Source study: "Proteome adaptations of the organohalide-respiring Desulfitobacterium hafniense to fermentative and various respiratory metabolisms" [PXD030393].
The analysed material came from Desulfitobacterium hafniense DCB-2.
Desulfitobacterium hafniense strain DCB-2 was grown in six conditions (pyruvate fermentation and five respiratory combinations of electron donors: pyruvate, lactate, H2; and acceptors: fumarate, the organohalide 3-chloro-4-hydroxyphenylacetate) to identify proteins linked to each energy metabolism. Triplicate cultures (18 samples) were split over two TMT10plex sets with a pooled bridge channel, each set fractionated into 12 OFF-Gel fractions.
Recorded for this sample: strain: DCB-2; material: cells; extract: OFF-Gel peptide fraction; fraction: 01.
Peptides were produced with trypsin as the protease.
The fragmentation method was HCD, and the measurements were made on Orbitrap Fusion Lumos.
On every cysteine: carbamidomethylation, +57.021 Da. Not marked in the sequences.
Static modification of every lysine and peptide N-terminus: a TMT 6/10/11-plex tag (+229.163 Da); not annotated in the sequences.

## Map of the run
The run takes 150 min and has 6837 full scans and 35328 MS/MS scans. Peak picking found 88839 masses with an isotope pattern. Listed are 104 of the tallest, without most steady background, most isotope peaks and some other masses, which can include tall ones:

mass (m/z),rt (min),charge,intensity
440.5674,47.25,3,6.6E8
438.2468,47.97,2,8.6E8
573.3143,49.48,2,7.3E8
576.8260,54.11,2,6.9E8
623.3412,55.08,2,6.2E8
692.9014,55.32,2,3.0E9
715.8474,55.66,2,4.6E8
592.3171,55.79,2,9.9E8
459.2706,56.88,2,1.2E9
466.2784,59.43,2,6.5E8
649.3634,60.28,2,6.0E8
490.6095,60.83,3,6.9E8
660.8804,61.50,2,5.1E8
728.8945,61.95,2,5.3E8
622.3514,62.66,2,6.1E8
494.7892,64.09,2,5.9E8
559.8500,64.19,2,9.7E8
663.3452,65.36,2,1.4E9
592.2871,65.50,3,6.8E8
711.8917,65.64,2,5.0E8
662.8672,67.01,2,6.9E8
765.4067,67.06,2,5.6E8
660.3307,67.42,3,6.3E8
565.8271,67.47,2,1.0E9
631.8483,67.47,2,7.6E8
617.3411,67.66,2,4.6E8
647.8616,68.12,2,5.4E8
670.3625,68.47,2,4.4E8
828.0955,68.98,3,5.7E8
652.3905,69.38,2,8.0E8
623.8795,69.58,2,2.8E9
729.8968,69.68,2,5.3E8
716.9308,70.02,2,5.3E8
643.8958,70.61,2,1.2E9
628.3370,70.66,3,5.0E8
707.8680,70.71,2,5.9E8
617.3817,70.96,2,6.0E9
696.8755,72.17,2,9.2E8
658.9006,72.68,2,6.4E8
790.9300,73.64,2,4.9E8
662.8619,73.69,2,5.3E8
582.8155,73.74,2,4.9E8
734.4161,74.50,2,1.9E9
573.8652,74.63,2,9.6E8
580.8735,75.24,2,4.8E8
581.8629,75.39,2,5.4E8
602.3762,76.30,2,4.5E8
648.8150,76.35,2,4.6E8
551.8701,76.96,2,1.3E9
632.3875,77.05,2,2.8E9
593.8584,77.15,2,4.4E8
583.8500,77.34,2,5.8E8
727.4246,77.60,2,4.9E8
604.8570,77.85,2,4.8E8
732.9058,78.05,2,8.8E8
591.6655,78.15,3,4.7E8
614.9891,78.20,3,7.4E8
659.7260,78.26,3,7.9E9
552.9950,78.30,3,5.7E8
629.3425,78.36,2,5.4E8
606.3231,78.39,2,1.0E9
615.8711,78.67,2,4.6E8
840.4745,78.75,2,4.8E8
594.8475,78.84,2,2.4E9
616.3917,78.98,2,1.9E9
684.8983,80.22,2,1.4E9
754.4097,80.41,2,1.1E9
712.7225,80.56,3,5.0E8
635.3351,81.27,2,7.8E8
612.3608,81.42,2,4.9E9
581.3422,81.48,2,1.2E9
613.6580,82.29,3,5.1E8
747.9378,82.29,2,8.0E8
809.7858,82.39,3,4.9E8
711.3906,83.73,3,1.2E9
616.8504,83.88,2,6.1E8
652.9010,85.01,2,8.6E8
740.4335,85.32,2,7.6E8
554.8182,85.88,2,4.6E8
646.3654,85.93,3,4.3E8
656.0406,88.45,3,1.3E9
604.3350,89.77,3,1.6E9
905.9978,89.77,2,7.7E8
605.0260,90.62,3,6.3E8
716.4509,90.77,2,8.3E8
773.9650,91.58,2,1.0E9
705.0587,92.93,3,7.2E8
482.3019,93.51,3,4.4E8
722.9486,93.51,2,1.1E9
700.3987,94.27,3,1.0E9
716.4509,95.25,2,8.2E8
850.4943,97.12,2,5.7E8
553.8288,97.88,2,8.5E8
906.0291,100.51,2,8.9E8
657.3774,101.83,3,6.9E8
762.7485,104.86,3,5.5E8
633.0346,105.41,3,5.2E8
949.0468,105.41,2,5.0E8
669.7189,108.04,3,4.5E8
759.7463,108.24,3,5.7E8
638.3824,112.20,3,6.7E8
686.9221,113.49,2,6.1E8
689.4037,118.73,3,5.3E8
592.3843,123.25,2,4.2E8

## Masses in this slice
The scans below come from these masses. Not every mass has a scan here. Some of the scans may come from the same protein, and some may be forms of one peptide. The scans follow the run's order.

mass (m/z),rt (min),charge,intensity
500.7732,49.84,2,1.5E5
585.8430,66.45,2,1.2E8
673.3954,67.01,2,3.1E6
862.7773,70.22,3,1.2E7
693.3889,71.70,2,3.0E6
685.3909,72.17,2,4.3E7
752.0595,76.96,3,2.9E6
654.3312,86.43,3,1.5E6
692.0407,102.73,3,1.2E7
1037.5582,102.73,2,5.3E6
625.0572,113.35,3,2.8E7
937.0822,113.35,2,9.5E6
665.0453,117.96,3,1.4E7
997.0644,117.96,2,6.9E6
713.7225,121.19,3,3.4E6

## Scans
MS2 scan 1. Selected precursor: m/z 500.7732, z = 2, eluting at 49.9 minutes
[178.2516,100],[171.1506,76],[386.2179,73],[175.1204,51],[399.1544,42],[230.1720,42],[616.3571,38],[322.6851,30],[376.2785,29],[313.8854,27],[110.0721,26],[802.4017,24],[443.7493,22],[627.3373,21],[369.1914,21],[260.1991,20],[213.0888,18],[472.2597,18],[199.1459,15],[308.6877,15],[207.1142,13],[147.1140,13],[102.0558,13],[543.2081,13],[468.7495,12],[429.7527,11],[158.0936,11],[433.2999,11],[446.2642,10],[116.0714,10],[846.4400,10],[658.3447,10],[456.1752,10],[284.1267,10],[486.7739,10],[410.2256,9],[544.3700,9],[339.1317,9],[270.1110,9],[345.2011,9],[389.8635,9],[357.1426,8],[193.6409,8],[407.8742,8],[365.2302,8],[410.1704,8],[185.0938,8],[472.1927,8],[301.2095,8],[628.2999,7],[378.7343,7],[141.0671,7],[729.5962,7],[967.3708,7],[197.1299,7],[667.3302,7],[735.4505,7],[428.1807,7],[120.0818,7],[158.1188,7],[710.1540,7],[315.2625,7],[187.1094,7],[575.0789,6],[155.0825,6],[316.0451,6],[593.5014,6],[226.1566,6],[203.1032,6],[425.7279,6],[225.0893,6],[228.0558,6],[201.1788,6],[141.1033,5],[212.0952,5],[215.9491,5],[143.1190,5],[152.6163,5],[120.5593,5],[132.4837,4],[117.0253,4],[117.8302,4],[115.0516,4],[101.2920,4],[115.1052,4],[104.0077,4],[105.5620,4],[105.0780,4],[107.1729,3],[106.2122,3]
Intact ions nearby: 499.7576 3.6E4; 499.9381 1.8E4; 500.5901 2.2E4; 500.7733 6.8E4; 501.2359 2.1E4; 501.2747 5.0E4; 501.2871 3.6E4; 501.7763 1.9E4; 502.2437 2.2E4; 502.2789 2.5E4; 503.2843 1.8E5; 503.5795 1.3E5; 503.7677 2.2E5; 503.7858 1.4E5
Possible peptides: unidentified

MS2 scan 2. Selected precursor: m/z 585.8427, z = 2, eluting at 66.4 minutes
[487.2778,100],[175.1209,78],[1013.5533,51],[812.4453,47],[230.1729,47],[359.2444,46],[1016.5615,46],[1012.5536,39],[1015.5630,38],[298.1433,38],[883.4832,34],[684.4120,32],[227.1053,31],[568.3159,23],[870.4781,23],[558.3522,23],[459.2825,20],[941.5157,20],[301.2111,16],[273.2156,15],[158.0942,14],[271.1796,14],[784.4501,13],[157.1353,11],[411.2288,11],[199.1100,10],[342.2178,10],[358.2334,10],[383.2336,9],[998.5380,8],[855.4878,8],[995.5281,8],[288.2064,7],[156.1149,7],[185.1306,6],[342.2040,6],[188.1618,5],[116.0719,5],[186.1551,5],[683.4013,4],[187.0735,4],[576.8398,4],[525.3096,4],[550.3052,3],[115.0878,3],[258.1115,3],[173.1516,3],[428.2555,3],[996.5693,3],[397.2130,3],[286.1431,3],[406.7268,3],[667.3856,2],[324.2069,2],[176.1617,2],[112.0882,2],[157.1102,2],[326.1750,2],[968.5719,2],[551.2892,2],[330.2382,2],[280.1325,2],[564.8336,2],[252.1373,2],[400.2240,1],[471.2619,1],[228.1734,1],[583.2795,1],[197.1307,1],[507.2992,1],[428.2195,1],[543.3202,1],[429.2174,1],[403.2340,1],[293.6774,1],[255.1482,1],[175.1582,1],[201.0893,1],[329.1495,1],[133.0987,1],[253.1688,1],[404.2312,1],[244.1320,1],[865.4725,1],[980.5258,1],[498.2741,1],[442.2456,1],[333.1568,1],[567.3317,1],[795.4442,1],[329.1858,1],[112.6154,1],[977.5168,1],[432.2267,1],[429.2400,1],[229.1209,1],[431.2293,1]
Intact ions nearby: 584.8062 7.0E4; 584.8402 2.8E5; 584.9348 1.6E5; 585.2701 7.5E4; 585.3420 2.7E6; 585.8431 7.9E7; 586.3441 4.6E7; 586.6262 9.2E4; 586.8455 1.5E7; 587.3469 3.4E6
Possible peptides:
1. AGEVPEAIR	99%
Source protein: Small ribosomal subunit protein uS5 (rpsE, B8G1Y3)
Matched peaks: 112.09 is imm(R-NH3), 157.11 is y1-H2O, 157.14 is int. AI-CO, 158.09 is y1-NH3, 175.12 is y1, 185.13 is int. AI, 187.07 is int. GE, 197.13 is int. VP, 199.11 is int. PE-CO, 201.09 is int. EA, 227.11 is int. PE, 229.12 is int. EV, 230.17 is cleaved tag, 271.18 is y2-NH3, 273.22 is a1, 280.13 is int. PEA-H2O, 286.14 is int. GEV, 288.21 is y2, 298.14 is int. PEA, 301.21 is b1, 326.18 is int. EVP, 330.24 is a2, 342.22 is y3-NH3, 358.23 is b2, 359.24 is y3, 397.21 is int. VPEA, 411.23 is int. PEAI, 459.28 is a3, 471.26 is y4-NH3, 487.28 is b3, 567.33 is y5-H2O, 568.32 is y5-NH3, 576.84 is precursor-H2O²⁺, 667.39 is y6-NH3, 683.40 is b5, 684.41 is y6, 784.45 is a6, 795.44 is y7-H2O, 812.45 is b6, 855.49 is a7, 865.47 is b7-H2O, 870.48 is y8, 883.48 is b7, 968.57 is a8, 996.57 is b8

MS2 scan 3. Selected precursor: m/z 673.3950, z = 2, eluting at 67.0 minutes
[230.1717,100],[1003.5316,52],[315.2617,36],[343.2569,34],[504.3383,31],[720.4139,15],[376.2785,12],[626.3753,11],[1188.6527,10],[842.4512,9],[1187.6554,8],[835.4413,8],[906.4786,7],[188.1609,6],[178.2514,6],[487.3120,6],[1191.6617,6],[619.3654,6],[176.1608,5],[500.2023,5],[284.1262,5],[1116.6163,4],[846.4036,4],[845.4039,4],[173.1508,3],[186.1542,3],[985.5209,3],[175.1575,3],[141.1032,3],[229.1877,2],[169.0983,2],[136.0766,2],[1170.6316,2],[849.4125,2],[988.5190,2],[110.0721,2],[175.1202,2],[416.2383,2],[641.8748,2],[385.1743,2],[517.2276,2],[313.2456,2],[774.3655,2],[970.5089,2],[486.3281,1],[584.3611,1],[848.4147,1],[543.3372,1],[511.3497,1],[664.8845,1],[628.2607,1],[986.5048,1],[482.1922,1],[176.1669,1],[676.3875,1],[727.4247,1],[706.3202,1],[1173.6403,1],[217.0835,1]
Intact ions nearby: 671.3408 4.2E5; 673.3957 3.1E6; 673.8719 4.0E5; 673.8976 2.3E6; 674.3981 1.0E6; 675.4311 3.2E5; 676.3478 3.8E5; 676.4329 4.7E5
Possible peptides:
1. LPADTDQK	99%
Source protein: Putative restriction endonuclease domain-containing protein (Dhaf_1002, B8FYH5)
Matched peaks: 141.10 is int. PA-CO, 169.10 is int. PA, 217.08 is int. DT, 230.17 is cleaved tag, 284.13 is int. PAD, 315.26 is a1, 343.26 is b1, 376.28 is y1, 385.17 is int. PADT, 486.33 is y2-H2O, 487.31 is y2-NH3, 500.20 is int. PADTD, 504.34 is y2, 511.35 is b3, 619.37 is y3, 626.38 is b4, 628.26 is int. PADTDQ, 664.88 is precursor-NH3²⁺, 720.41 is y4, 727.42 is b5, 835.44 is y5, 842.45 is b6, 906.48 is y6, 970.51 is b7, 985.52 is y7-H2O, 986.50 is y7-NH3, 1003.53 is y7

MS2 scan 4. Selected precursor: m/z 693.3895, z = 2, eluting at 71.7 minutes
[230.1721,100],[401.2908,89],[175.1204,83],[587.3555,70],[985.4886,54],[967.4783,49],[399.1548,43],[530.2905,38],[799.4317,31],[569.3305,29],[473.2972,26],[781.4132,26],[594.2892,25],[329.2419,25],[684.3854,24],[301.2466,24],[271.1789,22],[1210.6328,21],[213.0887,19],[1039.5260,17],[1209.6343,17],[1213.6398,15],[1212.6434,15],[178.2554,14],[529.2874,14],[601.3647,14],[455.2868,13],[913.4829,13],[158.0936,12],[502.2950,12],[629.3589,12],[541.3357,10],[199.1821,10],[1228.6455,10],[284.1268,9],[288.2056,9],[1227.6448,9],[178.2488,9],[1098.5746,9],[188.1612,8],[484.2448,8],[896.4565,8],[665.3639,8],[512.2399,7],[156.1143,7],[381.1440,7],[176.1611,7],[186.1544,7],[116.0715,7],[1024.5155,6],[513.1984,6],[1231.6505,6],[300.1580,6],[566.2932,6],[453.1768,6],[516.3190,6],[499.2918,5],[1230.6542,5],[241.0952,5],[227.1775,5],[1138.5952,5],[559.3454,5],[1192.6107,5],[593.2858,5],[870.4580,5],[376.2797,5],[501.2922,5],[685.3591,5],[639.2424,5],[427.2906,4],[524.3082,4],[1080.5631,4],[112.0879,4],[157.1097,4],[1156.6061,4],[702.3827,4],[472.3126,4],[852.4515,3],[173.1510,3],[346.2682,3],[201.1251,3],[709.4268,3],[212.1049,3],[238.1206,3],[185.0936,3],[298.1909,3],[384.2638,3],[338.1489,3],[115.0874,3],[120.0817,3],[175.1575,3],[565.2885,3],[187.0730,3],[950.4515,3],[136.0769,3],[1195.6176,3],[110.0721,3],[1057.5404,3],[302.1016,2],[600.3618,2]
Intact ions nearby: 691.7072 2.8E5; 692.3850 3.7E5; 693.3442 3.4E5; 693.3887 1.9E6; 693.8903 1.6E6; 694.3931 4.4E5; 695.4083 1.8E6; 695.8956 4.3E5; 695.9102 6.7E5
Possible peptides: no reliable match

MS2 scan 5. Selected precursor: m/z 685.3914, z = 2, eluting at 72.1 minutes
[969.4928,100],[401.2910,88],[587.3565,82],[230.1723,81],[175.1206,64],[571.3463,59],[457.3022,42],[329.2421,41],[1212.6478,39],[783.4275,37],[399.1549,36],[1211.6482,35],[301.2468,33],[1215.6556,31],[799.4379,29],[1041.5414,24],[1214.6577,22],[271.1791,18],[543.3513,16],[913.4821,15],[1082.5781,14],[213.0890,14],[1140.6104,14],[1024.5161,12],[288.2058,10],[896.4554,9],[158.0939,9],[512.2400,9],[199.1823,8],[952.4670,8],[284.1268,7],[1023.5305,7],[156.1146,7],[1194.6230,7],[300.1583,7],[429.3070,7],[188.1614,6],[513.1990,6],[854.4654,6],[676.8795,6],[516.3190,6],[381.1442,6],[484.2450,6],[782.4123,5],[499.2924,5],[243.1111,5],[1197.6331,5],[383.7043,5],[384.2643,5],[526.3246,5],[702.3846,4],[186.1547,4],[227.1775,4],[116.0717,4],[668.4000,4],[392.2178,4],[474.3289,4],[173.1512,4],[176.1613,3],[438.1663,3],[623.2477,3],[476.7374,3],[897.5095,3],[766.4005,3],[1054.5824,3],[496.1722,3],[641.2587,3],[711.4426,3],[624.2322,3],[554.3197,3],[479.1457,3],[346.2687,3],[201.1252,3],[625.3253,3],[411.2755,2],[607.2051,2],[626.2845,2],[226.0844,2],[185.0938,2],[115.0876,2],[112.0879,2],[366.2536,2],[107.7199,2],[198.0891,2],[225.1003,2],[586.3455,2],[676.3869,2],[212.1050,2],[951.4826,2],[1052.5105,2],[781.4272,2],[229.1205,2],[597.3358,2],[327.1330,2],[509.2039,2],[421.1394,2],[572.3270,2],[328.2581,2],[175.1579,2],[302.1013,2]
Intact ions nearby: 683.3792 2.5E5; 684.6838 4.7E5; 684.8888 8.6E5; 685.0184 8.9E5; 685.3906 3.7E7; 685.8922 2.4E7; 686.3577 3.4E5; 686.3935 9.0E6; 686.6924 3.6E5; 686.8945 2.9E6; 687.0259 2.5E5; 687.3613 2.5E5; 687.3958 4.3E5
Possible peptides:
1. VQNPDADIIR	99%
Source protein: LL-diaminopimelate aminotransferase (dapL, Q18T09)
Matched peaks: 112.09 is imm(R-NH3), 158.09 is y1-NH3, 175.12 is y1, 185.09 is int. PD-CO, 199.18 is int. II-CO, 201.13 is int. DI-CO, 212.11 is int. NP, 213.09 is int. PD, 227.18 is int. II, 229.12 is int. DI, 230.17 is cleaved tag, 243.11 is int. QN, 271.18 is y2-NH3, 284.13 is int. PDA, 288.21 is y2, 300.16 is int. ADI, 301.25 is a1, 302.10 is int. DAD, 327.13 is int. NPD, 329.24 is b1, 384.26 is y3-NH3, 399.15 is int. PDAD, 401.29 is y3, 429.31 is a2, 457.30 is b2, 499.29 is y4-NH3, 512.24 is int. PDADI, 516.32 is y4, 543.35 is a3, 554.32 is b3-NH3, 571.35 is b3, 587.36 is y5, 625.33 is int. PDADII, 668.40 is b4, 676.39 is precursor-H2O²⁺, 676.88 is precursor-NH3²⁺, 702.38 is y6, 766.40 is b5-NH3, 781.43 is y7-H2O, 782.41 is y7-NH3, 783.43 is b5, 799.44 is y7, 854.47 is b6, 896.46 is y8-NH3, 913.48 is y8, 951.48 is b7-H2O, 952.47 is b7-NH3, 969.49 is b7, 1023.53 is y9-H2O, 1024.52 is y9-NH3, 1041.54 is y9, 1054.58 is a8, 1082.58 is b8

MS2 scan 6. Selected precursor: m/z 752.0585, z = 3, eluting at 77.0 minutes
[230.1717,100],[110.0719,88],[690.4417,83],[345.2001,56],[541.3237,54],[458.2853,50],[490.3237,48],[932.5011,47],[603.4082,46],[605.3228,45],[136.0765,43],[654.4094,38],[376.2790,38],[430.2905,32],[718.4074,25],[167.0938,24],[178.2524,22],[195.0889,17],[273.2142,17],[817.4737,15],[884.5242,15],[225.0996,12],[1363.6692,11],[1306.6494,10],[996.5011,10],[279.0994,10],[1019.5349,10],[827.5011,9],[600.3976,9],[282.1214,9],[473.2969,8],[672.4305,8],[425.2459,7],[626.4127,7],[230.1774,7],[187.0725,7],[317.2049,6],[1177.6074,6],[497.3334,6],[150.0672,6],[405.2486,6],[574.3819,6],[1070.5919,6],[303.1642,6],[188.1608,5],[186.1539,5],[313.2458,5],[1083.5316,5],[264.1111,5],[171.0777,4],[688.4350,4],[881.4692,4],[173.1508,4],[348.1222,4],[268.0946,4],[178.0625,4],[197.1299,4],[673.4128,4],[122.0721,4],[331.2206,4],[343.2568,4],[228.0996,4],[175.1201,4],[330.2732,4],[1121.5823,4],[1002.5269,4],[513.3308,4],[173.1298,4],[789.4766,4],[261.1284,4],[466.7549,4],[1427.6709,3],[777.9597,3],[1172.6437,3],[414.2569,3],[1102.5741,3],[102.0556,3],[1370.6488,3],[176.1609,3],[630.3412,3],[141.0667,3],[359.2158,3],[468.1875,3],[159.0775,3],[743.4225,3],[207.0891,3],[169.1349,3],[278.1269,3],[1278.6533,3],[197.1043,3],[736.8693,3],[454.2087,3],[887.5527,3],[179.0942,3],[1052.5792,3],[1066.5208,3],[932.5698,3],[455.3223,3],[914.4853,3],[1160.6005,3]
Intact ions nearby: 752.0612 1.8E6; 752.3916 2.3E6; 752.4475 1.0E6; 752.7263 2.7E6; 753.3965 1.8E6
Possible peptides:
1. DIM(+15.99)IYDSTGEGHSLNK	99%
Source protein: LL-diaminopimelate aminotransferase (dapL, Q18T09)
Matched peaks: 102.06 is imm(E), 110.07 is imm(H), 136.08 is imm(Y), 141.07 is int. TG-H2O, 159.08 is int. TG, 167.09 is int. GH-CO, 187.07 is int. GE, 195.09 is int. GH, 197.10 is int. HS-CO, 207.09 is int. HS-H2O, 225.10 is int. HS, 230.17 is cleaved tag, 261.13 is int. IM(+15.99), 264.11 is int. GHS-H2O, 279.10 is int. YD, 282.12 is int. GHS, 317.20 is a1, 345.20 is b1, 376.28 is y1, 405.25 is y5-H2O²⁺, 414.26 is y5²⁺, 430.29 is a2, 458.29 is b2, 473.30 is y2-NH3, 490.32 is y2, 541.32 is b3-CH4SO, 603.41 is y3, 605.32 is b3, 654.41 is b4-CH4SO, 672.43 is y4-H2O, 673.41 is y4-NH3, 690.44 is y4, 718.41 is b4, 817.47 is b5-CH4SO, 827.50 is y5, 881.47 is b5, 884.52 is y6, 932.50 is b6-CH4SO, 996.50 is b6, 1019.53 is b7-CH4SO, 1052.58 is y8-H2O, 1070.59 is y8, 1083.53 is b7, 1177.61 is b9-CH4SO, 1306.65 is b10-CH4SO, 1363.67 is b11-CH4SO, 1370.65 is b10, 1427.67 is b11

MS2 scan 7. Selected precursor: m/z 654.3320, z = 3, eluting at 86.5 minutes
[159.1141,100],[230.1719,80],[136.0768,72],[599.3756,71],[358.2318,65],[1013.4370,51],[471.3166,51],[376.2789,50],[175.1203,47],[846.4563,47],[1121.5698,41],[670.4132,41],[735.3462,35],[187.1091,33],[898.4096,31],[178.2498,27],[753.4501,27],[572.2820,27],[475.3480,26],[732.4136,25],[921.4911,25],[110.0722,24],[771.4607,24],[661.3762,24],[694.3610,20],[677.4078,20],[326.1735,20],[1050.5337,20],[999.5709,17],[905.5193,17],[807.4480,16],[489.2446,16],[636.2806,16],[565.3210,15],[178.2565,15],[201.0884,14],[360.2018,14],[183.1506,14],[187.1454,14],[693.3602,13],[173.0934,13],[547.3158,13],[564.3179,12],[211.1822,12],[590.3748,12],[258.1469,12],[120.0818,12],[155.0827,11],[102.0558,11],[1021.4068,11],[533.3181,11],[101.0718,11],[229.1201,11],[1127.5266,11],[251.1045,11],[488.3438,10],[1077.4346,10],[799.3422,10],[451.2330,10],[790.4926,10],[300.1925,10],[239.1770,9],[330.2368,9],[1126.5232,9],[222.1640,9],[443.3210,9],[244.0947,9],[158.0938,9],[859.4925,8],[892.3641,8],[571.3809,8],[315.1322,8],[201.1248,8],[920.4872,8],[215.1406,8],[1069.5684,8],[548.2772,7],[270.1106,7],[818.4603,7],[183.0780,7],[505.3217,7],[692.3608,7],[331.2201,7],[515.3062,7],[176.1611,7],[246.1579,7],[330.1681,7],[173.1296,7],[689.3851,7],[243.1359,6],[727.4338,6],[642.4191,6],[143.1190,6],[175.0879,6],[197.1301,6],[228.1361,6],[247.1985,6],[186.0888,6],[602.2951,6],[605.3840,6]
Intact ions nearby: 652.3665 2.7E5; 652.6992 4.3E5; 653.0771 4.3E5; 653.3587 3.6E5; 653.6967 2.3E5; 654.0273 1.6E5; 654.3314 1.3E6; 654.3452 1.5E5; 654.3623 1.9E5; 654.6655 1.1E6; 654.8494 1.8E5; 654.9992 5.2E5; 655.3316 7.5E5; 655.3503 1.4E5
Possible peptides:
1. QIQATIDYYM(+15.99)ENAR	99%
Source protein: LL-diaminopimelate aminotransferase (dapL, Q18T09)
Matched peaks: 101.07 is imm(Q), 102.06 is imm(E), 136.08 is imm(Y), 158.09 is y1-NH3, 175.12 is y1, 230.17 is cleaved tag, 246.16 is y2, 315.13 is int. ENA, 330.17 is int. TID, 330.24 is a1, 358.23 is b1, 360.20 is y3, 443.32 is a2, 471.32 is b2, 489.24 is y4, 571.38 is a3, 572.28 is y5-CH4SO, 599.38 is b3, 636.28 is y5, 642.42 is a4, 670.41 is b4, 735.35 is y6-CH4SO, 753.45 is b5-H2O, 771.46 is b5, 799.34 is y6, 898.41 is y7-CH4SO, 999.57 is b7, 1013.44 is y8-CH4SO, 1077.43 is y8, 1126.52 is y9-CH4SO, 1127.53 is y9-CH4SO iso1

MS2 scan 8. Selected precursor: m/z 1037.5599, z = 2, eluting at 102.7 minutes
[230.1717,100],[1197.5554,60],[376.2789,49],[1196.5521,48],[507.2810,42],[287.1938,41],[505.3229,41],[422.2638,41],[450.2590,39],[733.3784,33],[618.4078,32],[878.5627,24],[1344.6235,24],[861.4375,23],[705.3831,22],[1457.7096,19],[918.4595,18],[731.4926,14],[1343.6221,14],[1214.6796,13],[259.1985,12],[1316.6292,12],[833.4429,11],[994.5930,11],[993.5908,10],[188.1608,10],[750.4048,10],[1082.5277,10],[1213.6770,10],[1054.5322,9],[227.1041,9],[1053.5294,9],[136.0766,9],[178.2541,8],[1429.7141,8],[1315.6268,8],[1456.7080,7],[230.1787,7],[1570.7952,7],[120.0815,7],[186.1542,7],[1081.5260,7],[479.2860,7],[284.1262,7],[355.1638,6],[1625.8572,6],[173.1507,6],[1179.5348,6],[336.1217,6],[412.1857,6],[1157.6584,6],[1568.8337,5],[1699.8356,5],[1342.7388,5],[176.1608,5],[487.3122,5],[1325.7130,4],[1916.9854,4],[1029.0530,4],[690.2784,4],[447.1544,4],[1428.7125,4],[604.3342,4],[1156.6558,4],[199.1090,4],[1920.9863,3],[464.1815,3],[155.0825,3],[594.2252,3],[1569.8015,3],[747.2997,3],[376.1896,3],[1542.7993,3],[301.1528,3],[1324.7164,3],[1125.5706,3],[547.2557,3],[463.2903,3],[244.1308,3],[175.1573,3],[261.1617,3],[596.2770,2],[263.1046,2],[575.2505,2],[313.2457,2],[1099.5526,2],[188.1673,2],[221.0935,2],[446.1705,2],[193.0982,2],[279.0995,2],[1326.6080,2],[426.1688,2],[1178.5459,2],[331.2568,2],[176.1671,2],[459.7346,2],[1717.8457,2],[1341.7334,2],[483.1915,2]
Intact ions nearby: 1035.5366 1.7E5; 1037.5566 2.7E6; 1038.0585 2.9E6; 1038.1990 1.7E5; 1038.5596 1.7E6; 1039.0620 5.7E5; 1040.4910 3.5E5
Possible peptides:
1. GYGPEQGYDFLIEK	99%
Source protein: LL-diaminopimelate aminotransferase (dapL, Q18T09)
Matched peaks: 120.08 is imm(F), 136.08 is imm(Y), 155.08 is int. GP, 193.10 is int. YG-CO, 199.11 is int. PE-CO, 221.09 is int. YG, 227.10 is int. PE, 230.17 is cleaved tag, 259.20 is a1, 261.16 is int. FL, 263.10 is int. DF, 279.10 is int. YD, 284.13 is int. GPE, 287.19 is b1, 336.12 is int. GYD, 355.16 is int. PEQ, 376.19 is int. DFL, 376.28 is y1, 412.19 is int. GPEQ, 422.26 is a2, 426.17 is int. YDF, 450.26 is b2, 464.18 is int. QGYD, 479.29 is a3, 483.19 is int. GYDF, 487.31 is y2-H2O, 505.32 is y2, 507.28 is b3, 575.25 is int. PEQGY, 604.33 is b4, 618.41 is y3, 690.28 is int. PEQGYD, 705.38 is a5, 731.49 is y4, 733.38 is b5, 833.44 is a6, 861.44 is b6, 878.56 is y5, 918.46 is b7, 993.59 is y6, 994.59 is y6 iso1, 1029.05 is precursor-NH3²⁺, 1053.53 is a8, 1054.53 is a8 iso1, 1081.53 is b8, 1156.66 is y7, 1178.55 is b9-H2O, 1179.53 is b9-NH3, 1196.55 is b9, 1197.56 is b9 iso1, 1213.68 is y8, 1214.68 is y8 iso1, 1315.63 is a10, 1316.63 is a10 iso1, 1324.72 is y9-NH3, 1325.71 is y9-NH3 iso1, 1341.73 is y9, 1343.62 is b10, 1428.71 is a11, 1456.71 is b11, 1569.80 is b12

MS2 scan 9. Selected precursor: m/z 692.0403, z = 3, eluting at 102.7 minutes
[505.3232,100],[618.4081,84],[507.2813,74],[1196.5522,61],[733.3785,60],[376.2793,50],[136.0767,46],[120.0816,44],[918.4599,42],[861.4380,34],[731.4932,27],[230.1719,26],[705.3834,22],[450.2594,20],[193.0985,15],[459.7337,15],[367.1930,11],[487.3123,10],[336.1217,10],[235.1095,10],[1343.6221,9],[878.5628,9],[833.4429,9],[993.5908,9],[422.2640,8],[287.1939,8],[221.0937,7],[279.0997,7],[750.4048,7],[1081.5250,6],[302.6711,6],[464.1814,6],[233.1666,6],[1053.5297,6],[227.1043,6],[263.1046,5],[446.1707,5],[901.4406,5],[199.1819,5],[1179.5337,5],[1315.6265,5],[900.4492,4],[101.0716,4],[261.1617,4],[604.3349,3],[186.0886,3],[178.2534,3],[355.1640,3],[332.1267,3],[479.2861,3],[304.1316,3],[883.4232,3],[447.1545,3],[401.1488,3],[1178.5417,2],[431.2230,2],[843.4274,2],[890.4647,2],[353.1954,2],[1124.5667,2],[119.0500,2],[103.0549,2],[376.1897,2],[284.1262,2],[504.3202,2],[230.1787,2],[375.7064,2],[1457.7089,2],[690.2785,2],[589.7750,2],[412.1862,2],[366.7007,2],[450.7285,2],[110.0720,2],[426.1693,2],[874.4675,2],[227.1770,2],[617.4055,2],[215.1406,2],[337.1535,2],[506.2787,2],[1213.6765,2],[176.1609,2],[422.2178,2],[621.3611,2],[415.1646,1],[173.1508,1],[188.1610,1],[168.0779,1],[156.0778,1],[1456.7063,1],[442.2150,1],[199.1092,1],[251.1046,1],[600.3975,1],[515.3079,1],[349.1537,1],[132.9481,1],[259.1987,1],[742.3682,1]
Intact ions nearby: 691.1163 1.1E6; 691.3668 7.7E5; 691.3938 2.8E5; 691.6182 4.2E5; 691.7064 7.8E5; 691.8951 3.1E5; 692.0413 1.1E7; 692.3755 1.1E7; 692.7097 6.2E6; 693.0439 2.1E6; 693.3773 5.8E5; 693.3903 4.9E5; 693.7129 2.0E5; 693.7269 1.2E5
Same neutral mass as scan 8, in a different charge state and at about the same time. Recurring here: scan 8's b11, y1, y2, y3, y4, y5, y6 and y8.
Possible peptides:
1. GYGPEQGYDFLIEK	99%
Source protein: LL-diaminopimelate aminotransferase (dapL, Q18T09)
Matched peaks: 101.07 is imm(Q), 120.08 is imm(F), 136.08 is imm(Y), 186.09 is int. QG, 193.10 is int. YG-CO, 199.11 is int. PE-CO, 199.18 is int. LI-CO, 221.09 is int. YG, 227.10 is int. PE, 227.18 is int. LI, 230.17 is cleaved tag, 233.17 is int. FL-CO, 235.11 is int. DF-CO, 251.10 is int. YD-CO, 259.20 is a1, 261.16 is int. FL, 263.10 is int. DF, 279.10 is int. YD, 284.13 is int. GPE, 287.19 is b1, 336.12 is int. GYD, 337.15 is int. PEQ-H2O, 349.15 is int. QGY, 355.16 is int. PEQ, 376.19 is int. DFL, 376.28 is y1, 412.19 is int. GPEQ, 422.26 is a2, 426.17 is int. YDF, 450.26 is b2, 464.18 is int. QGYD, 479.29 is a3, 487.31 is y2-H2O, 505.32 is y2, 507.28 is b3, 600.40 is y3-H2O, 604.33 is b4, 618.41 is y3, 690.28 is int. PEQGYD, 705.38 is a5, 731.49 is y4, 733.38 is b5, 833.44 is a6, 843.43 is b6-H2O, 861.44 is b6, 878.56 is y5, 890.46 is a7, 900.45 is b7-H2O, 901.44 is b7-NH3, 918.46 is b7, 993.59 is y6, 1053.53 is a8, 1081.53 is b8, 1178.54 is b9-H2O, 1179.53 is b9-NH3, 1196.55 is b9, 1213.68 is y8, 1315.63 is a10, 1343.62 is b10, 1456.71 is b11, 1457.71 is b11 iso1

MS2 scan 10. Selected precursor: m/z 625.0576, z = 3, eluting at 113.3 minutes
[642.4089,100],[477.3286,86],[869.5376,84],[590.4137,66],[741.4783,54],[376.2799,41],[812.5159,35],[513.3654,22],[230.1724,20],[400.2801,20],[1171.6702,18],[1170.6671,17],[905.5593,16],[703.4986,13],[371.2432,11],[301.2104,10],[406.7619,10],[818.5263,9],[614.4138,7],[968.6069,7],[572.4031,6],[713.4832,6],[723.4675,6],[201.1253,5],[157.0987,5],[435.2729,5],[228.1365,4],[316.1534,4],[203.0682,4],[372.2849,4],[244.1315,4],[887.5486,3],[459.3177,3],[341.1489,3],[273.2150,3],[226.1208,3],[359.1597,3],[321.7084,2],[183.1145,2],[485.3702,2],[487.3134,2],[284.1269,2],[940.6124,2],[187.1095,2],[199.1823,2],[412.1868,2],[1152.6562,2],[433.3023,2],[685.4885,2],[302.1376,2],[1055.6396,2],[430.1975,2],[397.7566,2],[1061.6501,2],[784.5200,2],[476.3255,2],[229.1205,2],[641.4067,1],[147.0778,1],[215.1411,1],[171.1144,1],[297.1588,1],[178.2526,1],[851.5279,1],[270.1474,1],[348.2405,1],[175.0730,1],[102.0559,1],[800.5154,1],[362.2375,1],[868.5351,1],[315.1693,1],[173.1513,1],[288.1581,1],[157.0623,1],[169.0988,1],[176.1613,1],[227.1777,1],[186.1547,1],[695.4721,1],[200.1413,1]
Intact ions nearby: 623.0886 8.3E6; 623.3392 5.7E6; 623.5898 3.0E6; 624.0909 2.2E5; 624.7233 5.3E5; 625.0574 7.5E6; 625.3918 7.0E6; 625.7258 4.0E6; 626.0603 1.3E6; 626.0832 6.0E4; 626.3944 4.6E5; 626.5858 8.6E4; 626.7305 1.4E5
Possible peptides:
1. AVLEVAGVSDILTK	99%
Source protein: Small ribosomal subunit protein uS5 (rpsE, B8G1Y3)
Matched peaks: 102.06 is imm(E), 157.10 is int. GV, 169.10 is int. VS-H2O, 171.11 is int. VA, 175.07 is int. SD-CO, 187.11 is int. VS, 199.18 is int. IL-CO, 201.13 is int. EV-CO, 203.07 is int. SD, 215.14 is int. LT, 226.12 is int. GVS-H2O, 227.18 is int. IL, 228.14 is int. VAG, 229.12 is int. EV, 230.17 is cleaved tag, 244.13 is int. GVS, 273.22 is a1, 284.13 is int. VSD-H2O, 301.21 is b1, 302.14 is int. VSD, 315.17 is int. AGVS, 316.15 is int. SDI, 359.16 is int. GVSD, 372.28 is a2, 376.28 is y1, 400.28 is b2, 459.32 is y2-H2O, 477.33 is y2, 485.37 is a3, 513.37 is b3, 572.40 is y3-H2O, 590.41 is y3, 614.41 is a4, 642.41 is b4, 685.49 is y4-H2O, 703.50 is y4, 713.48 is a5, 723.47 is b5-H2O, 741.48 is b5, 784.52 is a6, 800.52 is y5-H2O, 812.52 is b6, 818.53 is y5, 851.53 is b7-H2O, 869.54 is b7, 887.55 is y6-H2O, 905.56 is y6, 940.61 is a8, 968.61 is b8, 1055.64 is b9, 1061.65 is y8, 1152.66 is b10-H2O, 1170.67 is b10, 1171.67 is b10 iso1

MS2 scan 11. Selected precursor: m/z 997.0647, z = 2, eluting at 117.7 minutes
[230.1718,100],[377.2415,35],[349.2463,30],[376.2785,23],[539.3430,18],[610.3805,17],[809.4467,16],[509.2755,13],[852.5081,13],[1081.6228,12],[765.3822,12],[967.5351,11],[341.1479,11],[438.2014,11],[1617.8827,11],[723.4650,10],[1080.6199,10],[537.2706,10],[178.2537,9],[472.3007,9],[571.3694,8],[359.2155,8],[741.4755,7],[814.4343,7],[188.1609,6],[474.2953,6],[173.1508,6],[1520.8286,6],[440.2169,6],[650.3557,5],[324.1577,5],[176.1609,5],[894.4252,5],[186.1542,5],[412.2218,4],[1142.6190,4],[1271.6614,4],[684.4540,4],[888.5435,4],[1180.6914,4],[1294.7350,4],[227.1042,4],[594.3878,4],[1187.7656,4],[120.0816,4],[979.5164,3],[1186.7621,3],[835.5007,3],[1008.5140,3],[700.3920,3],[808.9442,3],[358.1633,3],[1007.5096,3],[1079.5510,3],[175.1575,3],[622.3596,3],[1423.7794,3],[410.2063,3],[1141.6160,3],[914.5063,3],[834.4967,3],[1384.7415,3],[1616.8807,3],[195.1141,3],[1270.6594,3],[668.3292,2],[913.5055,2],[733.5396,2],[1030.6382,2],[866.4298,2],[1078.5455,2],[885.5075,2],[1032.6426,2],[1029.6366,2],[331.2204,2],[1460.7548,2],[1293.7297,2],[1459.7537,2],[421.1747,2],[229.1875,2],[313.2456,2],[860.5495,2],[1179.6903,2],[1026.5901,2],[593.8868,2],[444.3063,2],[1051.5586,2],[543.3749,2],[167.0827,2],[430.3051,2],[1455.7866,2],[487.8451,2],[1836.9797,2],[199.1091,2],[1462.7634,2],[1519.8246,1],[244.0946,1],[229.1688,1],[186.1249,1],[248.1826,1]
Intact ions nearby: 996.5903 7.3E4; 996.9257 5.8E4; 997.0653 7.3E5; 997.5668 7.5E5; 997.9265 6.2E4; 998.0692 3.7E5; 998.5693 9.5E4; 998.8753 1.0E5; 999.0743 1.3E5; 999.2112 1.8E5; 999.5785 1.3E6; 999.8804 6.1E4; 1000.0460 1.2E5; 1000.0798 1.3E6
Possible peptides:
1. FPPENVLDELAYK	99%
Source protein: Cytochrome c-type biogenesis protein CcsB (Dhaf_3357, B8G2M5)
Matched peaks: 120.08 is imm(F), 230.17 is cleaved tag, 324.16 is int. PPE, 341.15 is int. PEN, 349.25 is a1, 358.16 is int. LDE, 376.28 is y1, 377.24 is b1, 438.20 is int. PPEN, 440.22 is int. PENV, 474.30 is b2, 537.27 is int. PPENV, 539.34 is y2, 610.38 is y3, 650.36 is int. PPENVL, 668.33 is int. PENVLD, 700.39 is b4, 723.47 is y4, 808.94 is y12²⁺, 814.43 is b5, 834.50 is y5-H2O, 852.51 is y5, 885.51 is a6, 913.51 is b6, 914.51 is b6 iso1, 967.54 is y6, 1026.59 is b7, 1080.62 is y7, 1081.62 is y7 iso1, 1141.62 is b8, 1179.69 is y8, 1270.66 is b9, 1293.73 is y9, 1519.82 is y11, 1616.88 is y12

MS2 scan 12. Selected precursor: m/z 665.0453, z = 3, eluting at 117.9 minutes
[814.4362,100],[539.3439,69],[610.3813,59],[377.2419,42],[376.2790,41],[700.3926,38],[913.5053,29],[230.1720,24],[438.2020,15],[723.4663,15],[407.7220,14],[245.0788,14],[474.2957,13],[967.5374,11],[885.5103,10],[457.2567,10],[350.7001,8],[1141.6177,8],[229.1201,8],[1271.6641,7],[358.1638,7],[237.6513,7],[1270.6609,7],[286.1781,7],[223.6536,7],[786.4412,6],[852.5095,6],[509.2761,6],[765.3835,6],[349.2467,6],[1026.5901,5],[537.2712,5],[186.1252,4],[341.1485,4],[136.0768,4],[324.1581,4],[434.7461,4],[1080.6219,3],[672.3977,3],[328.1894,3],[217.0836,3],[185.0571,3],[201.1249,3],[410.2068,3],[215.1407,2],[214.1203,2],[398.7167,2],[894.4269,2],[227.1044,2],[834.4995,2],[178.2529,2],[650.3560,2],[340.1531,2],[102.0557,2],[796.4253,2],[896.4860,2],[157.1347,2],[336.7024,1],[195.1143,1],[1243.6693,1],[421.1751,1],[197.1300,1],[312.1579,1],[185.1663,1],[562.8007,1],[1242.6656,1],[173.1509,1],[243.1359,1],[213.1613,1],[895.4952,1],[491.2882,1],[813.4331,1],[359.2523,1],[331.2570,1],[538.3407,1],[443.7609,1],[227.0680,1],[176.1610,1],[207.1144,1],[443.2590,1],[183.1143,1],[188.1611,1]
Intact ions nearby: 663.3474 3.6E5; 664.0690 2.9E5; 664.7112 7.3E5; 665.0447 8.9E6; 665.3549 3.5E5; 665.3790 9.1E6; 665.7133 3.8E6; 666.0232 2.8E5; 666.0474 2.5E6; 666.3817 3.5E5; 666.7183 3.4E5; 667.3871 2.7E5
Same neutral mass as scan 11, in a different charge state and at about the same time. Shared peaks include that scan's b9, y1, y2, y3, y4, y5, y6 and y7.
Possible peptides:
1. FPPENVLDELAYK	99%
Source protein: Cytochrome c-type biogenesis protein CcsB (Dhaf_3357, B8G2M5)
Matched peaks: 102.06 is imm(E), 136.08 is imm(Y), 185.17 is int. VL-CO, 186.13 is int. NV-CO, 195.11 is int. PP, 201.12 is int. LD-CO, 213.16 is int. VL, 214.12 is int. NV, 215.14 is int. EL-CO, 217.08 is int. DE-CO, 227.07 is int. DE-H2O, 227.10 is int. PE, 229.12 is int. LD, 230.17 is cleaved tag, 243.14 is int. EL, 245.08 is int. DE, 324.16 is int. PPE, 328.19 is int. VLD, 340.15 is int. LDE-H2O, 341.15 is int. PEN, 349.25 is a1, 358.16 is int. LDE, 359.25 is y1-NH3, 376.28 is y1, 377.24 is b1, 438.20 is int. PPEN, 474.30 is b2, 537.27 is int. PPENV, 539.34 is y2, 610.38 is y3, 650.36 is int. PPENVL, 672.40 is a4, 700.39 is b4, 723.47 is y4, 786.44 is a5, 796.43 is b5-H2O, 814.44 is b5, 834.50 is y5-H2O, 852.51 is y5, 885.51 is a6, 895.50 is b6-H2O, 896.49 is b6-NH3, 913.51 is b6, 967.54 is y6, 1026.59 is b7, 1080.62 is y7, 1141.62 is b8, 1242.67 is a9, 1243.67 is a9 iso1, 1270.66 is b9, 1271.66 is b9 iso1

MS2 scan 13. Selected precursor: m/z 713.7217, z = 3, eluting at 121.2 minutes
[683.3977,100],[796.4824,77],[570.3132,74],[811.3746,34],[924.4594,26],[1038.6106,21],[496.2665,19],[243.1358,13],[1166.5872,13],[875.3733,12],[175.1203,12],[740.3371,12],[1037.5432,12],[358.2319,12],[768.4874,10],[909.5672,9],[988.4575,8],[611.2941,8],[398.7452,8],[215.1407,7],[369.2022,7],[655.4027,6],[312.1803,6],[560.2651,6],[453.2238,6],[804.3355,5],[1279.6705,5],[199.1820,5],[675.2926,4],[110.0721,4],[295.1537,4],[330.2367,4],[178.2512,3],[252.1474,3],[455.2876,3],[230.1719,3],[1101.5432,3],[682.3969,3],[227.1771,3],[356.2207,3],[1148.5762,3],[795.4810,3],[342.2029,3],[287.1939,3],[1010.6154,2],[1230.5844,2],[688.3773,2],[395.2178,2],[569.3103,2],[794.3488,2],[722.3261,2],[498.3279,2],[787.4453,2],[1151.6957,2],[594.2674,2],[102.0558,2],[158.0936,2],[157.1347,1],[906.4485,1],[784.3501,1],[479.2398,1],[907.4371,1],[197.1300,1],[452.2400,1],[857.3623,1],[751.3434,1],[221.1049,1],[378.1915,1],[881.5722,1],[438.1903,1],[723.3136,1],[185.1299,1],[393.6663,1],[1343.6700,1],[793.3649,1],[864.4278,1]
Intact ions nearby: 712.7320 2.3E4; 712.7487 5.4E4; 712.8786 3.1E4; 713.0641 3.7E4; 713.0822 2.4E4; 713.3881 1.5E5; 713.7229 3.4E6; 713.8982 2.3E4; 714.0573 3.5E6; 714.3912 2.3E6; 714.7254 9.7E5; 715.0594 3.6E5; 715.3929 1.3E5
Possible peptides:
1. GAPDLIIEILAEDTM(+15.99)HR	99%
Source protein: Putative restriction endonuclease domain-containing protein (Dhaf_1002, B8FYH5)
Matched peaks: 102.06 is imm(E), 110.07 is imm(H), 157.13 is int. LA-CO, 158.09 is y1-NH3, 175.12 is y1, 185.13 is int. LA, 199.18 is int. LI-CO, 215.14 is int. IE-CO, 227.18 is int. LI, 230.17 is cleaved tag, 243.14 is int. IE, 287.19 is b1, 295.15 is y2-NH3, 312.18 is y2, 330.24 is a2, 342.20 is int. DLI, 356.22 is int. IIE, 358.23 is b2, 393.67 is y6-H2O²⁺, 395.22 is y3-CH4SO, 438.19 is y7²⁺, 455.29 is b3, 496.27 is y4-CH4SO, 560.27 is y4, 570.31 is b4, 611.29 is y5-CH4SO, 655.40 is a5, 675.29 is y5, 683.40 is b5, 740.34 is y6-CH4SO, 768.49 is a6, 796.48 is b6, 804.34 is y6, 811.37 is y7-CH4SO, 857.36 is y7-H2O, 875.37 is y7, 881.57 is a7, 909.57 is b7, 924.46 is y8-CH4SO, 988.46 is y8, 1010.62 is a8, 1037.54 is y9-CH4SO, 1038.61 is b8, 1101.54 is y9, 1151.70 is b9, 1166.59 is y10-CH4SO, 1230.58 is y10, 1279.67 is y11-CH4SO, 1343.67 is y11

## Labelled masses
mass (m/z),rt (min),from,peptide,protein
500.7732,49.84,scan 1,unassigned,-
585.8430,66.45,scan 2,AGEVPEAIR,rpsE
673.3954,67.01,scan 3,LPADTDQK,Putative restriction endonuclease domain-containing protein (B8FYH5)
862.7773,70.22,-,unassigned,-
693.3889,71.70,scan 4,unassigned,-
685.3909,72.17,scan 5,VQNPDADIIR,dapL
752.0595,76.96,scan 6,DIM(+15.99)IYDSTGEGHSLNK,dapL
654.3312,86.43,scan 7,QIQATIDYYM(+15.99)ENAR,dapL
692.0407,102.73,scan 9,GYGPEQGYDFLIEK,dapL
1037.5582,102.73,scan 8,GYGPEQGYDFLIEK,dapL
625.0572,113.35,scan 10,AVLEVAGVSDILTK,rpsE
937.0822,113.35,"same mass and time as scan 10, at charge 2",AVLEVAGVSDILTK,rpsE
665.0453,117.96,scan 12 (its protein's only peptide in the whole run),FPPENVLDELAYK,Cytochrome c-type biogenesis protein CcsB (B8G2M5) (rests on one peptide)
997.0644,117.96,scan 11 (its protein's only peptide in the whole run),FPPENVLDELAYK,Cytochrome c-type biogenesis protein CcsB (B8G2M5) (rests on one peptide)
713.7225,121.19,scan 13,GAPDLIIEILAEDTM(+15.99)HR,Putative restriction endonuclease domain-containing protein (B8FYH5)

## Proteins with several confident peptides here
- Scans 2 and 10: 2 peptides of Small ribosomal subunit protein uS5 (rpsE, B8G1Y3). These scans cover residues 53-61 and 113-126 of its 166 residues.
- Scans 3 and 13: 2 peptides of Putative restriction endonuclease domain-containing protein (Dhaf_1002, B8FYH5). These scans cover residues 77-84 and 112-128 of its 195 residues.
- Scans 5, 6, 7, 8 and 9: 4 peptides of LL-diaminopimelate aminotransferase (dapL, Q18T09). These scans cover residues 29-38, 71-84, 267-282 and 314-327 of its 411 residues.